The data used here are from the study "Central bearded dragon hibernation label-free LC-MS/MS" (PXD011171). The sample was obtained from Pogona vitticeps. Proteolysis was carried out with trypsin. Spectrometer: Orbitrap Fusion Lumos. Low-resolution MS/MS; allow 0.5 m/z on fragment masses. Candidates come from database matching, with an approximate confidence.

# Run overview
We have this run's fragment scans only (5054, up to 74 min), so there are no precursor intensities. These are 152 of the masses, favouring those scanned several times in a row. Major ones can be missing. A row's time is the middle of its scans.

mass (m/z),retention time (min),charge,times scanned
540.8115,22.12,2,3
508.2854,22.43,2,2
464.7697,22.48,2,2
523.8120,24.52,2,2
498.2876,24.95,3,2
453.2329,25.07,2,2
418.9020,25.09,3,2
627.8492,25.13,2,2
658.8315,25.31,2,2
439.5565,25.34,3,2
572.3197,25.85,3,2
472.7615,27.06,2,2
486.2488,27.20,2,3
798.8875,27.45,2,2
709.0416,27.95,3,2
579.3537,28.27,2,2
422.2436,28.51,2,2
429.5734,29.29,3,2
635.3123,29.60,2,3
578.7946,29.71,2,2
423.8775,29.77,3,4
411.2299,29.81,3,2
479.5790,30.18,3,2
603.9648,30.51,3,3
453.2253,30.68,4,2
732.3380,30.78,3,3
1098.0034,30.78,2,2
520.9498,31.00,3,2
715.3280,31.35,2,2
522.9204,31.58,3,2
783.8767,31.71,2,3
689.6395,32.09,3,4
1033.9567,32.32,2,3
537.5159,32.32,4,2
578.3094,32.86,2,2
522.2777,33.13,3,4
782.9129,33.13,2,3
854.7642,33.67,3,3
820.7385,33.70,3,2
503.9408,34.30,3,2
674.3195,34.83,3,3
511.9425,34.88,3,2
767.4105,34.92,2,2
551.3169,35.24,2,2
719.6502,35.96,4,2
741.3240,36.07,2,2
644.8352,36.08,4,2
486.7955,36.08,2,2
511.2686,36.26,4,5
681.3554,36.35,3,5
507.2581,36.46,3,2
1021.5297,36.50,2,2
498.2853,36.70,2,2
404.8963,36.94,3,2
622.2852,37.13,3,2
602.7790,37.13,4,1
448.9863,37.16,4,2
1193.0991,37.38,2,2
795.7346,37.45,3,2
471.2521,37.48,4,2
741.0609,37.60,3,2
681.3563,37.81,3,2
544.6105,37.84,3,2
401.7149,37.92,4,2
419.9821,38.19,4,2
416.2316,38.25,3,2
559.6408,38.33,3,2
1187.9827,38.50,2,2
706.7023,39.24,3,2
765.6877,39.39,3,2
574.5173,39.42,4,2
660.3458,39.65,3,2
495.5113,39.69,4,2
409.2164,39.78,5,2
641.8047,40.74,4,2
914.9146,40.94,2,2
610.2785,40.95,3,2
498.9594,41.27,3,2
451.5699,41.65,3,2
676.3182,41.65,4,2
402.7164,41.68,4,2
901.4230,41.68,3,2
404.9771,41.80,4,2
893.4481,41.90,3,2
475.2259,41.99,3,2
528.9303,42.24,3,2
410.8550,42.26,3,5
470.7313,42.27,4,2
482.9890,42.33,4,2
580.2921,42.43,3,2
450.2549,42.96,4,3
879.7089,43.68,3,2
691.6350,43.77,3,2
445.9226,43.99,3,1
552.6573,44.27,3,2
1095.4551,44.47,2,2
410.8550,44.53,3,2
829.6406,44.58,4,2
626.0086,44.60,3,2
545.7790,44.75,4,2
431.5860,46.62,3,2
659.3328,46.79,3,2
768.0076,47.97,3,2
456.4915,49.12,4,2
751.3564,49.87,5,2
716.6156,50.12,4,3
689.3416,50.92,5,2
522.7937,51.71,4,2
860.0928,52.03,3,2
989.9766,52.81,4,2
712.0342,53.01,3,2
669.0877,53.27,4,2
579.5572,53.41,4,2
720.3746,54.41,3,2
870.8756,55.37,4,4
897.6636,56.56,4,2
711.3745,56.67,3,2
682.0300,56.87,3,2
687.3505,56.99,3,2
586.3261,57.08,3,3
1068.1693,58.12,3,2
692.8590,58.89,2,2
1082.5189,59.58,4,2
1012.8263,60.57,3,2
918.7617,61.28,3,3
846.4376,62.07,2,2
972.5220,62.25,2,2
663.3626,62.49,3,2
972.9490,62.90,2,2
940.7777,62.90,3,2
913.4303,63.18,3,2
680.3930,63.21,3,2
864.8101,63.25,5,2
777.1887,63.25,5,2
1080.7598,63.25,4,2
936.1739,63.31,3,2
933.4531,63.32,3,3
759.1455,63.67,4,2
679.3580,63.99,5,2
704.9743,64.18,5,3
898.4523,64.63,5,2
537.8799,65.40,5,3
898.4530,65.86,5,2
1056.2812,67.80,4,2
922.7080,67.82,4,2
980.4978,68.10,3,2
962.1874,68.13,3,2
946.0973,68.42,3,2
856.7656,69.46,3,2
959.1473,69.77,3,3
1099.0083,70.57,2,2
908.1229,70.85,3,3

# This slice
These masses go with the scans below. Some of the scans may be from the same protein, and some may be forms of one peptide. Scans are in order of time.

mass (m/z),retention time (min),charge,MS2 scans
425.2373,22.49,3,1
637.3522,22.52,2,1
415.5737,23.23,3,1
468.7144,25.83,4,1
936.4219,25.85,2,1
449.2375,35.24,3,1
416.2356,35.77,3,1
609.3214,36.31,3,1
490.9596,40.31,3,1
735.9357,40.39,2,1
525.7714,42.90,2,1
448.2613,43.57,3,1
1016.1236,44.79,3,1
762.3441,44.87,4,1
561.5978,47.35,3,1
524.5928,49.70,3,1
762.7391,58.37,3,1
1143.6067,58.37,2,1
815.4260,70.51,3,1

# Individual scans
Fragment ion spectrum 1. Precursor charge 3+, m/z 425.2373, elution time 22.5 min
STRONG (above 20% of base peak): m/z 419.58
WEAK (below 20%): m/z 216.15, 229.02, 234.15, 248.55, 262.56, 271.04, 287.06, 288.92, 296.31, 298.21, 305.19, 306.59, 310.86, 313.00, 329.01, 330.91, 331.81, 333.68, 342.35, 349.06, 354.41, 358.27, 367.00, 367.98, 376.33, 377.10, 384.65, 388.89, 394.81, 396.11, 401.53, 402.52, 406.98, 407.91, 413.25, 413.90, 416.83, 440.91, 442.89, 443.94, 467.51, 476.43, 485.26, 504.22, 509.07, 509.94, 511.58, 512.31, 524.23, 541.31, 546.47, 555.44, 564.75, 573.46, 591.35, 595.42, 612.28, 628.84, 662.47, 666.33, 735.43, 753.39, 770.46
Peak labels: y2 234.15, y3 305.19, y4 376.33, y6 591.35, y7 662.47, y11++ 573.46, b3 413.25, b4 541.31, b4++ 271.04, b5 612.28, b7 770.46, b9-H2O++ 476.43, a2 229.02, prec-H2O+++ 419.58
Matches: {"QQRQAASKAASK": "99%"}

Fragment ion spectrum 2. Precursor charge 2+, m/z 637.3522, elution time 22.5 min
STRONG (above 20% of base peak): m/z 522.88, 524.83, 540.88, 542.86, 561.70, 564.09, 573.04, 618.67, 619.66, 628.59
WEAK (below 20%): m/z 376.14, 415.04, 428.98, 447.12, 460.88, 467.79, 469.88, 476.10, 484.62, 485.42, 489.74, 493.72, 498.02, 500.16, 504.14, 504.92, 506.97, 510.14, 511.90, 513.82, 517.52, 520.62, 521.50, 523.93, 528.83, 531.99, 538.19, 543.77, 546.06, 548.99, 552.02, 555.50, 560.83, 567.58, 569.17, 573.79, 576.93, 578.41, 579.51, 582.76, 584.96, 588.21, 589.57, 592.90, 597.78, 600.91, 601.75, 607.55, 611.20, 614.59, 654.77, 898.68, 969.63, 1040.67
Peak labels: y4 376.14, y5 504.14, b9 969.63, b10 1040.67, prec-H2O++ 628.59
Matches: {"QQRQAASKAASK": "90%"}

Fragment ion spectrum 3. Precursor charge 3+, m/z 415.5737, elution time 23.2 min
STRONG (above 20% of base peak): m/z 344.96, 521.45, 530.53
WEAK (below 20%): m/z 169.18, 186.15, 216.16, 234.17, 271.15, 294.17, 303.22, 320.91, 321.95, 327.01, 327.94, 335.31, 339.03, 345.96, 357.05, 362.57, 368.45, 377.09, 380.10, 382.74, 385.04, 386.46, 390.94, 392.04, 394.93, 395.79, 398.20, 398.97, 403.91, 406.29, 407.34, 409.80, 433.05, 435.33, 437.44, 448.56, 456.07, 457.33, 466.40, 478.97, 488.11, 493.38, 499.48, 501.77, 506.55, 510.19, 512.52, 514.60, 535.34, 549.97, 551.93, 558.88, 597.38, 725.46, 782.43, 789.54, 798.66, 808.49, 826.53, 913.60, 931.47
Peak labels: y2 234.17, y3 335.31, y8 789.54, y11++ 530.53, b2 186.15, b9 782.43, b12++ 549.97, y2-H2O 216.16, y11-H2O++ 521.45, b2-NH3 169.18, prec-H2O+++ 409.80
Matches: {"GKGGRPAASKTSK": "99%"}

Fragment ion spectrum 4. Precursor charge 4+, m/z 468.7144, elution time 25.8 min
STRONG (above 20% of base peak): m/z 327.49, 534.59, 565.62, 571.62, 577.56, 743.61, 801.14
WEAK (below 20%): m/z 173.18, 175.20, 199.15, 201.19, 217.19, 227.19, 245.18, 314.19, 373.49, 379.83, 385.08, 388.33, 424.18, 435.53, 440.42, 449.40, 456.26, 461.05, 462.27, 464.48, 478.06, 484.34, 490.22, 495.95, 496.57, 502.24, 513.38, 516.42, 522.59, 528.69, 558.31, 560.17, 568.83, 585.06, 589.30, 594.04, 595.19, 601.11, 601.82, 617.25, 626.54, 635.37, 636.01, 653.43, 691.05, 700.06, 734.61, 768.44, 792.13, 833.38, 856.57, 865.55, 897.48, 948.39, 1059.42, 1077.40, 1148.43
Peak labels: y1 175.20, y3 388.33, y4 516.42, y5 653.43, y5++ 327.49, y6 768.44, y7 897.48, y8++ 513.38, y11++ 700.06, y12++ 743.61, y13++ 801.14, y13+++ 534.59, y14++ 865.55, y14+++ 577.56, y11-H2O++ 691.05, y13-H2O++ 792.13, b5-H2O 456.26, y15+++ or b11-H2O++ 601.11, y10++ or y5-H2O 635.37
Matches: {"AAEDSEDEKEDHKNVR": "99%"}

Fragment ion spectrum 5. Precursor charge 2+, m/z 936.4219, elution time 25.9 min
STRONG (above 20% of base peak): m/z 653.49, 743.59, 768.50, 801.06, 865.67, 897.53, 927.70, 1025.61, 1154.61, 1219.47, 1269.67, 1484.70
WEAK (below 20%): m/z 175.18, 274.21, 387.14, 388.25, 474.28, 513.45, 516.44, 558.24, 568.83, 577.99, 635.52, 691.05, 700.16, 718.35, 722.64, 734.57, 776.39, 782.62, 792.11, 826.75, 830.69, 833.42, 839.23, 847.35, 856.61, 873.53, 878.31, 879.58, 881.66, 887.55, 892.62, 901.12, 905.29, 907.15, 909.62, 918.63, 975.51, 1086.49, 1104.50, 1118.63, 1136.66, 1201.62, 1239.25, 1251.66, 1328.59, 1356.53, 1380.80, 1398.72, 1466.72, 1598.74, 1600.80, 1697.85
Same neutral mass as scan 4, at another charge and at about the same time. Recurring here: scan 4's y4, y5, y6, y7, y8++, y12++, y13++ and y14++.
Peak labels: y1 175.18, y2 274.21, y3 388.25, y4 516.44, y5 653.49, y6 768.50, y7 897.53, y8 1025.61, y8++ 513.45, y9 1154.61, y9++ 577.99, y10 1269.67, y11 1398.72, y12++ 743.59, y13 1600.80, y13++ 801.06, y14++ 865.67, y15++ 901.12, b4 387.14, b5 474.28, b7 718.35, b8 847.35, b9 975.51, b10 1104.50, b11 1219.47, b12 1356.53, b13 1484.70, b14 1598.74, b15 1697.85, y7-H2O 879.58, y9-H2O 1136.66, y9-H2O++ 568.83, y10-H2O 1251.66, y11-H2O 1380.80, y11-H2O++ 691.05, y13-H2O++ 792.11, y14-H2O++ 856.61, b10-H2O 1086.49, b11-H2O 1201.62, b13-H2O 1466.72, a12 1328.59, y10++ or y5-H2O 635.52, y11++ or b7-H2O 700.16, y12-H2O++ or b13-NH3++ 734.57, prec-H2O++ 927.70
Matches: {"AAEDSEDEKEDHKNVR": "99%"}

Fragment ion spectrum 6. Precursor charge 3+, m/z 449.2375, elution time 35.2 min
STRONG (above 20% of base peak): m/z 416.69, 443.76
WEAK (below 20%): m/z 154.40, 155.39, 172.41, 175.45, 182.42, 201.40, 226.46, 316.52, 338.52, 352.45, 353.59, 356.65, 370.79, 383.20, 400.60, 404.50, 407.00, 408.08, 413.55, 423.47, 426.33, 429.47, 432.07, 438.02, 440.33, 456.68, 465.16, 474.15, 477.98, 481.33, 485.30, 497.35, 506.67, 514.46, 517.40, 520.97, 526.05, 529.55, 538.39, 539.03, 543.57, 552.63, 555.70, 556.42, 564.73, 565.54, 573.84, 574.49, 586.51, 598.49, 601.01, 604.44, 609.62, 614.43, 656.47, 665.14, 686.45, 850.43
Peak labels: y5++ 352.45, y6++ 416.69, y7++ 474.15, y8++ 538.39, y9++ 573.84, y10++ 609.62, y5-NH3 686.45, b5-H2O 497.35, b4-NH3 or y9+++ 383.20
Matches: {"QAAEDKSWRVR": "95%"}

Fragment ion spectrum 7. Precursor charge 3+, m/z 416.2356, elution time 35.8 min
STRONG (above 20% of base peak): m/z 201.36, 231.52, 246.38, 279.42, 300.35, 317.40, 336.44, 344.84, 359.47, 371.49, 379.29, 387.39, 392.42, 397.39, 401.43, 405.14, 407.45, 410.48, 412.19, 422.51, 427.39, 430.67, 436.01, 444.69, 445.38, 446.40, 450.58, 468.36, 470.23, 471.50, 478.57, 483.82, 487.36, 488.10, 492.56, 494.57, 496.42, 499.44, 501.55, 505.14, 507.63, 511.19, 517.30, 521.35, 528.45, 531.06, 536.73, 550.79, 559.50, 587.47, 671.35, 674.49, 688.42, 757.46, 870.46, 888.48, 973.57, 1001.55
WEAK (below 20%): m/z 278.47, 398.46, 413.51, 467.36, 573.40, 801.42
Peak labels: y2 246.38, y3 359.47, y4 446.40, y5 559.50, y6 674.49, b4 573.40, b5 688.42, b5++ 344.84, b6 801.42, b6++ 401.43, b7 888.48, b7++ 444.69, b8 1001.55, b8++ 501.55, b9++ 550.79, prec-H2O+++ 410.48
Matches: {"C(cam)RKQDLSLVK": "99%"}

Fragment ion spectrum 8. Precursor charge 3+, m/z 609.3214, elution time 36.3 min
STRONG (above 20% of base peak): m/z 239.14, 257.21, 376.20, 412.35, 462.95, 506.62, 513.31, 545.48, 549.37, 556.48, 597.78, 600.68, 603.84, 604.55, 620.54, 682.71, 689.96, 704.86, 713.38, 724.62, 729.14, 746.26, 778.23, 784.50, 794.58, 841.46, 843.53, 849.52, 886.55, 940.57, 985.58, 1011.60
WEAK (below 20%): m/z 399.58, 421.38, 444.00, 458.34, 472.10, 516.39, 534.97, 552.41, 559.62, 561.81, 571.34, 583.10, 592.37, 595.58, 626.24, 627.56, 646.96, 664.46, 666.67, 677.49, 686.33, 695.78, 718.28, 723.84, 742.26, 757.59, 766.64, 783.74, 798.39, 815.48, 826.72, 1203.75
Peak labels: y4 376.20, y5 513.31, y5++ 257.21, y6 626.24, y7 713.38, y8 841.46, y8++ 421.38, y9 940.57, y10 1011.60, y10++ 506.62, y13++ 664.46, y14++ 729.14, y16++ 849.52, b7 815.48, b8 886.55, b8++ 444.00, b9 985.58, b11++ 600.68, b16++ 826.72, b15++ or b7-NH3 798.39
Matches: {"KLQESTQAVQSLHGSGR": "99%"}

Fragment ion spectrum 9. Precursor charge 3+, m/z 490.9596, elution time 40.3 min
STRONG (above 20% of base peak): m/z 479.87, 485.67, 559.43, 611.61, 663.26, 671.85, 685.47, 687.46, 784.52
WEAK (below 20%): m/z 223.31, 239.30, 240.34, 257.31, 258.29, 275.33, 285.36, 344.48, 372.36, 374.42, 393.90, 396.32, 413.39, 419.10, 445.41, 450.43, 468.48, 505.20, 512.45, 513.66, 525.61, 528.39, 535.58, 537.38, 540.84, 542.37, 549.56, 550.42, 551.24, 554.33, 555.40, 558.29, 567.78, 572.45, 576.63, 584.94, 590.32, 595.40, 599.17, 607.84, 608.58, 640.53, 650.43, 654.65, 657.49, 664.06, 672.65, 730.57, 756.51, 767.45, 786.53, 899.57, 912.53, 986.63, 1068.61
Peak labels: y2 275.33, y3 374.42, y4 445.41, y4++ 223.31, y5 559.43, y6 687.46, y6++ 344.48, y7 786.53, y7++ 393.90, y8 899.57, y8++ 450.43, y9 986.63, y11++ 607.84, y12++ 671.85, b3 372.36, b5 572.45, b6 685.47, b7 784.52, b8 912.53, b10++ 549.56, b12++ 663.26, y2-NH3 258.29, y5-NH3 542.37, b2-H2O 239.30, b5-H2O 554.33, b7-NH3 767.45, b2 or y2-H2O 257.31, b11++ or y11-H2O++ 599.17
Matches: {"KQDLSLVKNAVQK": "99%"}

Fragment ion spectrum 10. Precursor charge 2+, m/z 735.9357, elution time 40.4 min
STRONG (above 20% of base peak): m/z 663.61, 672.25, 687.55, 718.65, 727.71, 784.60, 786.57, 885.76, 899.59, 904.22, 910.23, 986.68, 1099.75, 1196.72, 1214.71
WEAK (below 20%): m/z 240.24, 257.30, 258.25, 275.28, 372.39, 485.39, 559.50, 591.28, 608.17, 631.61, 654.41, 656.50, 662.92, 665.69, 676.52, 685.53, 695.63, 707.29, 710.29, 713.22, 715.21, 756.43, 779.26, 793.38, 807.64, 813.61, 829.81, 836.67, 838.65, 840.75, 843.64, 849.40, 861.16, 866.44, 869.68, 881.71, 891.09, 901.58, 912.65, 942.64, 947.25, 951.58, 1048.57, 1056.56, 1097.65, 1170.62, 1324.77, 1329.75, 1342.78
Same neutral mass as scan 9, in a different charge state and at about the same time. The peaks in common include that scan's y2, y5, y6, y7, y8, y9, y11++ and y12++.
Peak labels: y2 275.28, y5 559.50, y6 687.55, y7 786.57, y8 899.59, y9 986.68, y10 1099.75, y11 1214.71, y11++ 608.17, y12 1342.78, y12++ 672.25, b2 257.30, b3 372.39, b4 485.39, b6 685.53, b7 784.60, b8 912.65, b10 1097.65, b11 1196.72, b12 1324.77, b2-NH3 240.24, a7 756.43
Matches: {"KQDLSLVKNAVQK": "99%"}

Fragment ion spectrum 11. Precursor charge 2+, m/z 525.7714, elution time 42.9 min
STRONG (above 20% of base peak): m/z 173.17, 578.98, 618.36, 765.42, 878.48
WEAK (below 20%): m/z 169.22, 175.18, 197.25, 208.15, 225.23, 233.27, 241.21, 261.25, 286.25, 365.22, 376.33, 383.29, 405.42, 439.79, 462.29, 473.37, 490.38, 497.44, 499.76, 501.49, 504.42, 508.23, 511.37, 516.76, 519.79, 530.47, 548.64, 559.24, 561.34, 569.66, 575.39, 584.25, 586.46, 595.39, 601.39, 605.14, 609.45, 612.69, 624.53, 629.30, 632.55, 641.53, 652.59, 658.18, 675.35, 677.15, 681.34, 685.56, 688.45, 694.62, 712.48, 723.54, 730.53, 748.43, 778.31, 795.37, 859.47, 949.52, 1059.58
Peak labels: y1 175.18, y3 376.33, y6 618.36, y7 765.42, y7++ 383.29, y8 878.48, y8++ 439.79, y9 949.52, b2 173.17, b3 286.25, b7 675.35, y6-NH3 601.39, y7-NH3 748.43, b9-NH3 859.47, a5 462.29, y4 or b5 490.38, y5 or b6 561.34
Matches: {"TALFGANSNR": "99%"}

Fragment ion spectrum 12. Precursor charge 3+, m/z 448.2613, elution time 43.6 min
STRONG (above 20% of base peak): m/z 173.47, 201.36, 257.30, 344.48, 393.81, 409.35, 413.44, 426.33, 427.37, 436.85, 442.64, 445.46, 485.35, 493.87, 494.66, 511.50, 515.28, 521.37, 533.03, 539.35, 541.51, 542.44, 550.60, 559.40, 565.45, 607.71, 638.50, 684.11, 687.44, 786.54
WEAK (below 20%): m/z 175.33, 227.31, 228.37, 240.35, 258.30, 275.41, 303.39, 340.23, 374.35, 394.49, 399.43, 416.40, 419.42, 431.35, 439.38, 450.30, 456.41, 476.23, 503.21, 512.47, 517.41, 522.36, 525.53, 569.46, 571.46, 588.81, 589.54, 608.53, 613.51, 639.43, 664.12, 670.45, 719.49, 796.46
Against scan 10, this peptide measures about 128.09 Da lighter. The peaks in common include that scan's y2, y5, y6 and y7.
Peak labels: y2 275.41, y3 374.35, y4 445.46, y5 559.40, y6 687.44, y6++ 344.48, y7 786.54, y7++ 393.81, y9++ 493.87, y10++ 550.60, b3-NH3 340.23, b5-H2O 539.35, y5-H2O or y10-H2O++ 541.51, prec-H2O+++ 442.64
Matches: {"QDLSLVKNAVQK": "99%"}

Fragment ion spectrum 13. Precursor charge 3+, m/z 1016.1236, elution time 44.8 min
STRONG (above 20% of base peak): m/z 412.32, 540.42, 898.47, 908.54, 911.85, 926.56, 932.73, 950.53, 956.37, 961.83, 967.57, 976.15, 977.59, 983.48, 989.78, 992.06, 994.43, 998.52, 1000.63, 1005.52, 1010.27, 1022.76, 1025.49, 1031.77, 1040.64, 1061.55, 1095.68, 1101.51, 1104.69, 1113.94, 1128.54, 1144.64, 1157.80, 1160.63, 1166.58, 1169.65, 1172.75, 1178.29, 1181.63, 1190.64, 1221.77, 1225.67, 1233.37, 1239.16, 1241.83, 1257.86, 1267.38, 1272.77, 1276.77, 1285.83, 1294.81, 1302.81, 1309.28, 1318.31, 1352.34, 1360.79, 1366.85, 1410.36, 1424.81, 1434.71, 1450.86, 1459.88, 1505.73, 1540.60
Peak labels: y4 412.32, y9 898.47, y10 1061.55, y11 1190.64, y13 1434.71, y14 1505.73, y19++ 1040.64, y20++ 1113.94, y21++ 1178.29, y22++ 1221.77, y24++ 1360.79, y25++ 1410.36, y26++ 1459.88, b8 967.57, b9 1095.68, b20++ 1181.63, b21++ 1239.16, b23++ 1318.31, b24++ 1366.85, b8-NH3 950.53, b23-H2O++ 1309.28, y17++ or b24+++ 911.85, b20-H2O++ or y11-H2O 1172.75, b26++ or y26-H2O++ 1450.86, prec-H2O+++ 1010.27
Matches: {"KVVDYSQFQESDDADEEYGRDSAPPAK": "99%"}

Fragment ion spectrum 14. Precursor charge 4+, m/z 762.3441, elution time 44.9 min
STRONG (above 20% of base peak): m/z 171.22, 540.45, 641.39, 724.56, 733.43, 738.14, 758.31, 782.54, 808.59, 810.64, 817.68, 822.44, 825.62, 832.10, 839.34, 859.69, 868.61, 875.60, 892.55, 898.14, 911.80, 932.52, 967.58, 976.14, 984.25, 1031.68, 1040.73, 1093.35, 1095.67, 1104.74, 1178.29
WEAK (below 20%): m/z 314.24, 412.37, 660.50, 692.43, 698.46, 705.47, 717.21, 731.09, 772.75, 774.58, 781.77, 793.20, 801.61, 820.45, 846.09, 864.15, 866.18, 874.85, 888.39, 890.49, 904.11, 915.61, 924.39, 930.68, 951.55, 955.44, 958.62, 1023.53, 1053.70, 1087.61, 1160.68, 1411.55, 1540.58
Peak labels: y5 540.45, y7 698.46, y13++ 724.56, y14++ 781.77, y15++ 817.68, y16++ 874.85, y17++ 932.52, y18++ 976.14, y19++ 1040.73, y20++ 1104.74, y21++ 1178.29, b3 314.24, b6 692.43, b7 839.34, b8 967.58, y9-H2O 951.55, y15-H2O++ 808.59, y16-H2O++ 866.18, y20-H2O++ 1095.67, a2 171.22, prec-H2O++++ 758.31
Matches: {"VVDYSQFQESDDADEEYGRDSAPPAKK": "90%"}

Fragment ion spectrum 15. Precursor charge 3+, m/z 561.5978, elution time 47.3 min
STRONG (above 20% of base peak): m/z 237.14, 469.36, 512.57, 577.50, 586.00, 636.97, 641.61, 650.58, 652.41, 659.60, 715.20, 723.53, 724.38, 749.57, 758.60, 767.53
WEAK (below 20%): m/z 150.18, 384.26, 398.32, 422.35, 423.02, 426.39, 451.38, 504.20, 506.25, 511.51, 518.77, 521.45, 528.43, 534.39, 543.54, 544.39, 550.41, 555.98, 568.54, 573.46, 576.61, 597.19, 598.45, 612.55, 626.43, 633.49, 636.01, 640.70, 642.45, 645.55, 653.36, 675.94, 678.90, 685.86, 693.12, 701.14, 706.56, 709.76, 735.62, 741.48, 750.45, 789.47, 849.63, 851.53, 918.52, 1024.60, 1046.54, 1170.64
Peak labels: y1 150.18, y2 237.14, y12++ 749.57, b9++ 521.45, b10 1170.64, b10++ 586.00, b11++ 659.60, b12++ 723.53, b13++ 767.53, b7-H2O++ 398.32, b9-NH3 1024.60, b11-H2O++ 650.58, b13-H2O++ 758.60, b12-H2O++ or b12-NH3++ 715.20, prec-H2O+++ 555.98
Matches: {"QGNTKQRIDEFESM": "90%"}

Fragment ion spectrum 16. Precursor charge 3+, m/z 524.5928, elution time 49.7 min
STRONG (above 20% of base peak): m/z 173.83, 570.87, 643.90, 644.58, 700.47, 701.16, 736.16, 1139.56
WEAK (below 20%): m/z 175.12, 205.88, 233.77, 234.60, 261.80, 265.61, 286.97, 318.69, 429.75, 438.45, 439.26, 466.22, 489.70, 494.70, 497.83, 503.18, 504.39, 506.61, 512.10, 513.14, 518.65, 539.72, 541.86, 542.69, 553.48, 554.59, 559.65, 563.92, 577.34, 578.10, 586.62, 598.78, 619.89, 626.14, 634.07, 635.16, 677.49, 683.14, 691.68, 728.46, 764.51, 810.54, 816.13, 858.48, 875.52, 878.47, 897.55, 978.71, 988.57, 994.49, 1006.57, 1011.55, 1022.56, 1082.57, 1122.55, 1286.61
Relative to scan 11, this peptide measures about 521.23 Da heavier. Moved by the same mass, divided by the ion's charge: that scan's y3 to 897.55 (y7 here), y6 to 1139.56 (y10 here), y7 to 1286.61 (y11 here), y7++ to 643.90 (y11++ here), y8++ to 700.47 (y12++ here).
Peak labels: y6 810.54, y7 897.55, y8 1011.55, y8++ 506.61, y9 1082.57, y9++ 541.86, y10 1139.56, y11 1286.61, y11++ 643.90, y12++ 700.47, y13++ 736.16, y12-H2O++ 691.68, b9-H2O 858.48, y11-H2O++ or y11-NH3++ 635.16
Matches: {"TALFGANSNRKFMD": "99%"}

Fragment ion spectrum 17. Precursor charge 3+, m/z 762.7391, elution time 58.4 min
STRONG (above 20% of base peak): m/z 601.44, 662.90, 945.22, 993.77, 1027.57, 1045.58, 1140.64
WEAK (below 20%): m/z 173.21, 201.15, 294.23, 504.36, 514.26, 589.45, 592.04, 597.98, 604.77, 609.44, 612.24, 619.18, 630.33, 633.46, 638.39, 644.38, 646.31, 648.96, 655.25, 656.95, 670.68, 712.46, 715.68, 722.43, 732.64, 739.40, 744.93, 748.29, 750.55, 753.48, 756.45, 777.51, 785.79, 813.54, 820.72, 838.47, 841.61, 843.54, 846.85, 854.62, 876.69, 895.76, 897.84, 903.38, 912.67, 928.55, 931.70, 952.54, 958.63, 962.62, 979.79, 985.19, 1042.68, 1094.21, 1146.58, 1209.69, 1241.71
Peak labels: y2 294.23, y4 504.36, y5 601.44, y7 843.54, y8 958.63, y9 1045.58, y10 1146.58, y11++ 630.33, y17++ 993.77, y19++ 1094.21, b7 813.54, b8 912.67, b9 1027.57, b10 1140.64, b11 1241.71, b13++ 722.43, y6-NH3 712.46, y17-H2O++ 985.19, b17-H2O++ 931.70
Matches: {"VSLERLDVDLTSDNQPPIFK": "99%"}

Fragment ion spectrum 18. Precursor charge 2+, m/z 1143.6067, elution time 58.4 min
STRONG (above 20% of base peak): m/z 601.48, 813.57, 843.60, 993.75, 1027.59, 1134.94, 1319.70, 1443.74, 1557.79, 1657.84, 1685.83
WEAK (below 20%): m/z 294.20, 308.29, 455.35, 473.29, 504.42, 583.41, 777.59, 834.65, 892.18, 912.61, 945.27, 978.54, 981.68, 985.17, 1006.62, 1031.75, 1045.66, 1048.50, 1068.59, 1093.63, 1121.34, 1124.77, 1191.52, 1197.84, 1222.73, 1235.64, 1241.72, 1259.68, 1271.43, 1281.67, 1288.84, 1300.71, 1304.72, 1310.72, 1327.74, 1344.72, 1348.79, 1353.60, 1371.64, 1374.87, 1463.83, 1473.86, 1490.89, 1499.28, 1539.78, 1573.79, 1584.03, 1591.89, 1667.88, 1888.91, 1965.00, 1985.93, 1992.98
Same neutral mass as scan 17, in a different charge state and at about the same time. Recurring here: that scan's b9, b11, y2, y4, y5, y7, y9 and y17++.
Peak labels: y2 294.20, y4 504.42, y5 601.48, y7 843.60, y9 1045.66, y11 1259.68, y12 1374.87, y13 1473.86, y17++ 993.75, b7 813.57, b8 912.61, b9 1027.59, b11 1241.72, b13 1443.74, b14 1557.79, b15 1685.83, b16++ 892.18, b18 1992.98, y5-H2O 583.41, y17-H2O++ 985.17, b12-H2O 1310.72, b14-H2O 1539.78, b15-H2O 1667.88, b15-H2O++ 834.65, a12 1300.71, a15 1657.84, prec-H2O++ 1134.94
Matches: {"VSLERLDVDLTSDNQPPIFK": "99%"}

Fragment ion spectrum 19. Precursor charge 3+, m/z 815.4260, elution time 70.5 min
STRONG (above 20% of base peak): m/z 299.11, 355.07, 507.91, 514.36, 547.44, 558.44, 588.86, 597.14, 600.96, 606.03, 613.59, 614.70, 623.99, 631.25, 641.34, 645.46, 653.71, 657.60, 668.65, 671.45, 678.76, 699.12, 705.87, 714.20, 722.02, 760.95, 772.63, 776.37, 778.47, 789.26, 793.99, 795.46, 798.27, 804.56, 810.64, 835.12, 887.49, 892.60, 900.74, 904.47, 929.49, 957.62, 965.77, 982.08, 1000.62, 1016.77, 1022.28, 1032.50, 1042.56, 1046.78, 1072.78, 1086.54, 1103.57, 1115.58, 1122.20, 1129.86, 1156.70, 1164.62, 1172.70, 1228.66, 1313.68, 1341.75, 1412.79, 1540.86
Peak labels: y4 514.36, y5 645.46, y6 776.37, y7 904.47, y8 1032.50, y9 1103.57, y16++ 965.77, y17++ 1022.28, y18++ 1072.78, y19++ 1129.86, b8 887.49, b9 1000.62, b10 1115.58, b10++ 558.44, b11 1228.66, b11++ 614.70, b12 1341.75, b12++ 671.45, b13 1412.79, b14 1540.86, b15++ 835.12, b16++ 900.74, y9-NH3 1086.54, b11-H2O++ 606.03
Matches: {"VSNTLESRLDLIAQQMMPEIR": "99%"}

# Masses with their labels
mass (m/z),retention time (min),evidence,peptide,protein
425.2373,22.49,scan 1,QQRQAASKAASK,NUCKS1
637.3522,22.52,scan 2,QQRQAASKAASK,NUCKS1
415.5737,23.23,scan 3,GKGGRPAASKTSK,NUCKS1
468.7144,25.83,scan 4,AAEDSEDEKEDHKNVR,NUCKS1
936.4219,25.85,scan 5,AAEDSEDEKEDHKNVR,NUCKS1
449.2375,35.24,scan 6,QAAEDKSWRVR,PPP2R1A
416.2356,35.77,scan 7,C(cam)RKQDLSLVK,ATP6V1E1
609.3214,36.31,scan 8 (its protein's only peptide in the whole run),KLQESTQAVQSLHGSGR,CDC42BPB (rests on one peptide)
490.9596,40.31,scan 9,KQDLSLVKNAVQK,ATP6V1E1
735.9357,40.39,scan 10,KQDLSLVKNAVQK,ATP6V1E1
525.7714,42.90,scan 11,TALFGANSNR,ATP6V1E1
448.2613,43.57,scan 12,QDLSLVKNAVQK,ATP6V1E1
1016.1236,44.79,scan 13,KVVDYSQFQESDDADEEYGRDSAPPAK,NUCKS1
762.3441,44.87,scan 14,VVDYSQFQESDDADEEYGRDSAPPAKK,NUCKS1
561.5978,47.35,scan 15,QGNTKQRIDEFESM,MSN
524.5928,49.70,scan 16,TALFGANSNRKFMD,ATP6V1E1
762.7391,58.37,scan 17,VSLERLDVDLTSDNQPPIFK,TRIM28
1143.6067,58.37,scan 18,VSLERLDVDLTSDNQPPIFK,TRIM28
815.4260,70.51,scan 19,VSNTLESRLDLIAQQMMPEIR,ATP6V1E1

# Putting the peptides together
- Scans 1, 2, 3, 4, 5, 13 and 14: 5 peptides of Nuclear ubiquitous casein and cyclin-dependent kinase substrate 1 isoform X1 (NUCKS1, A0A6J0U226). These scans cover residues 9-36, 124-151 and 236-248 of its 292 residues.
- Scans 7, 9, 10, 11, 12, 16 and 19: 6 peptides of V-type proton ATPase subunit E 1 (ATP6V1E1, A0A6J0TB53). These scans cover residues 136-150 and 192-226 of its 226 residues.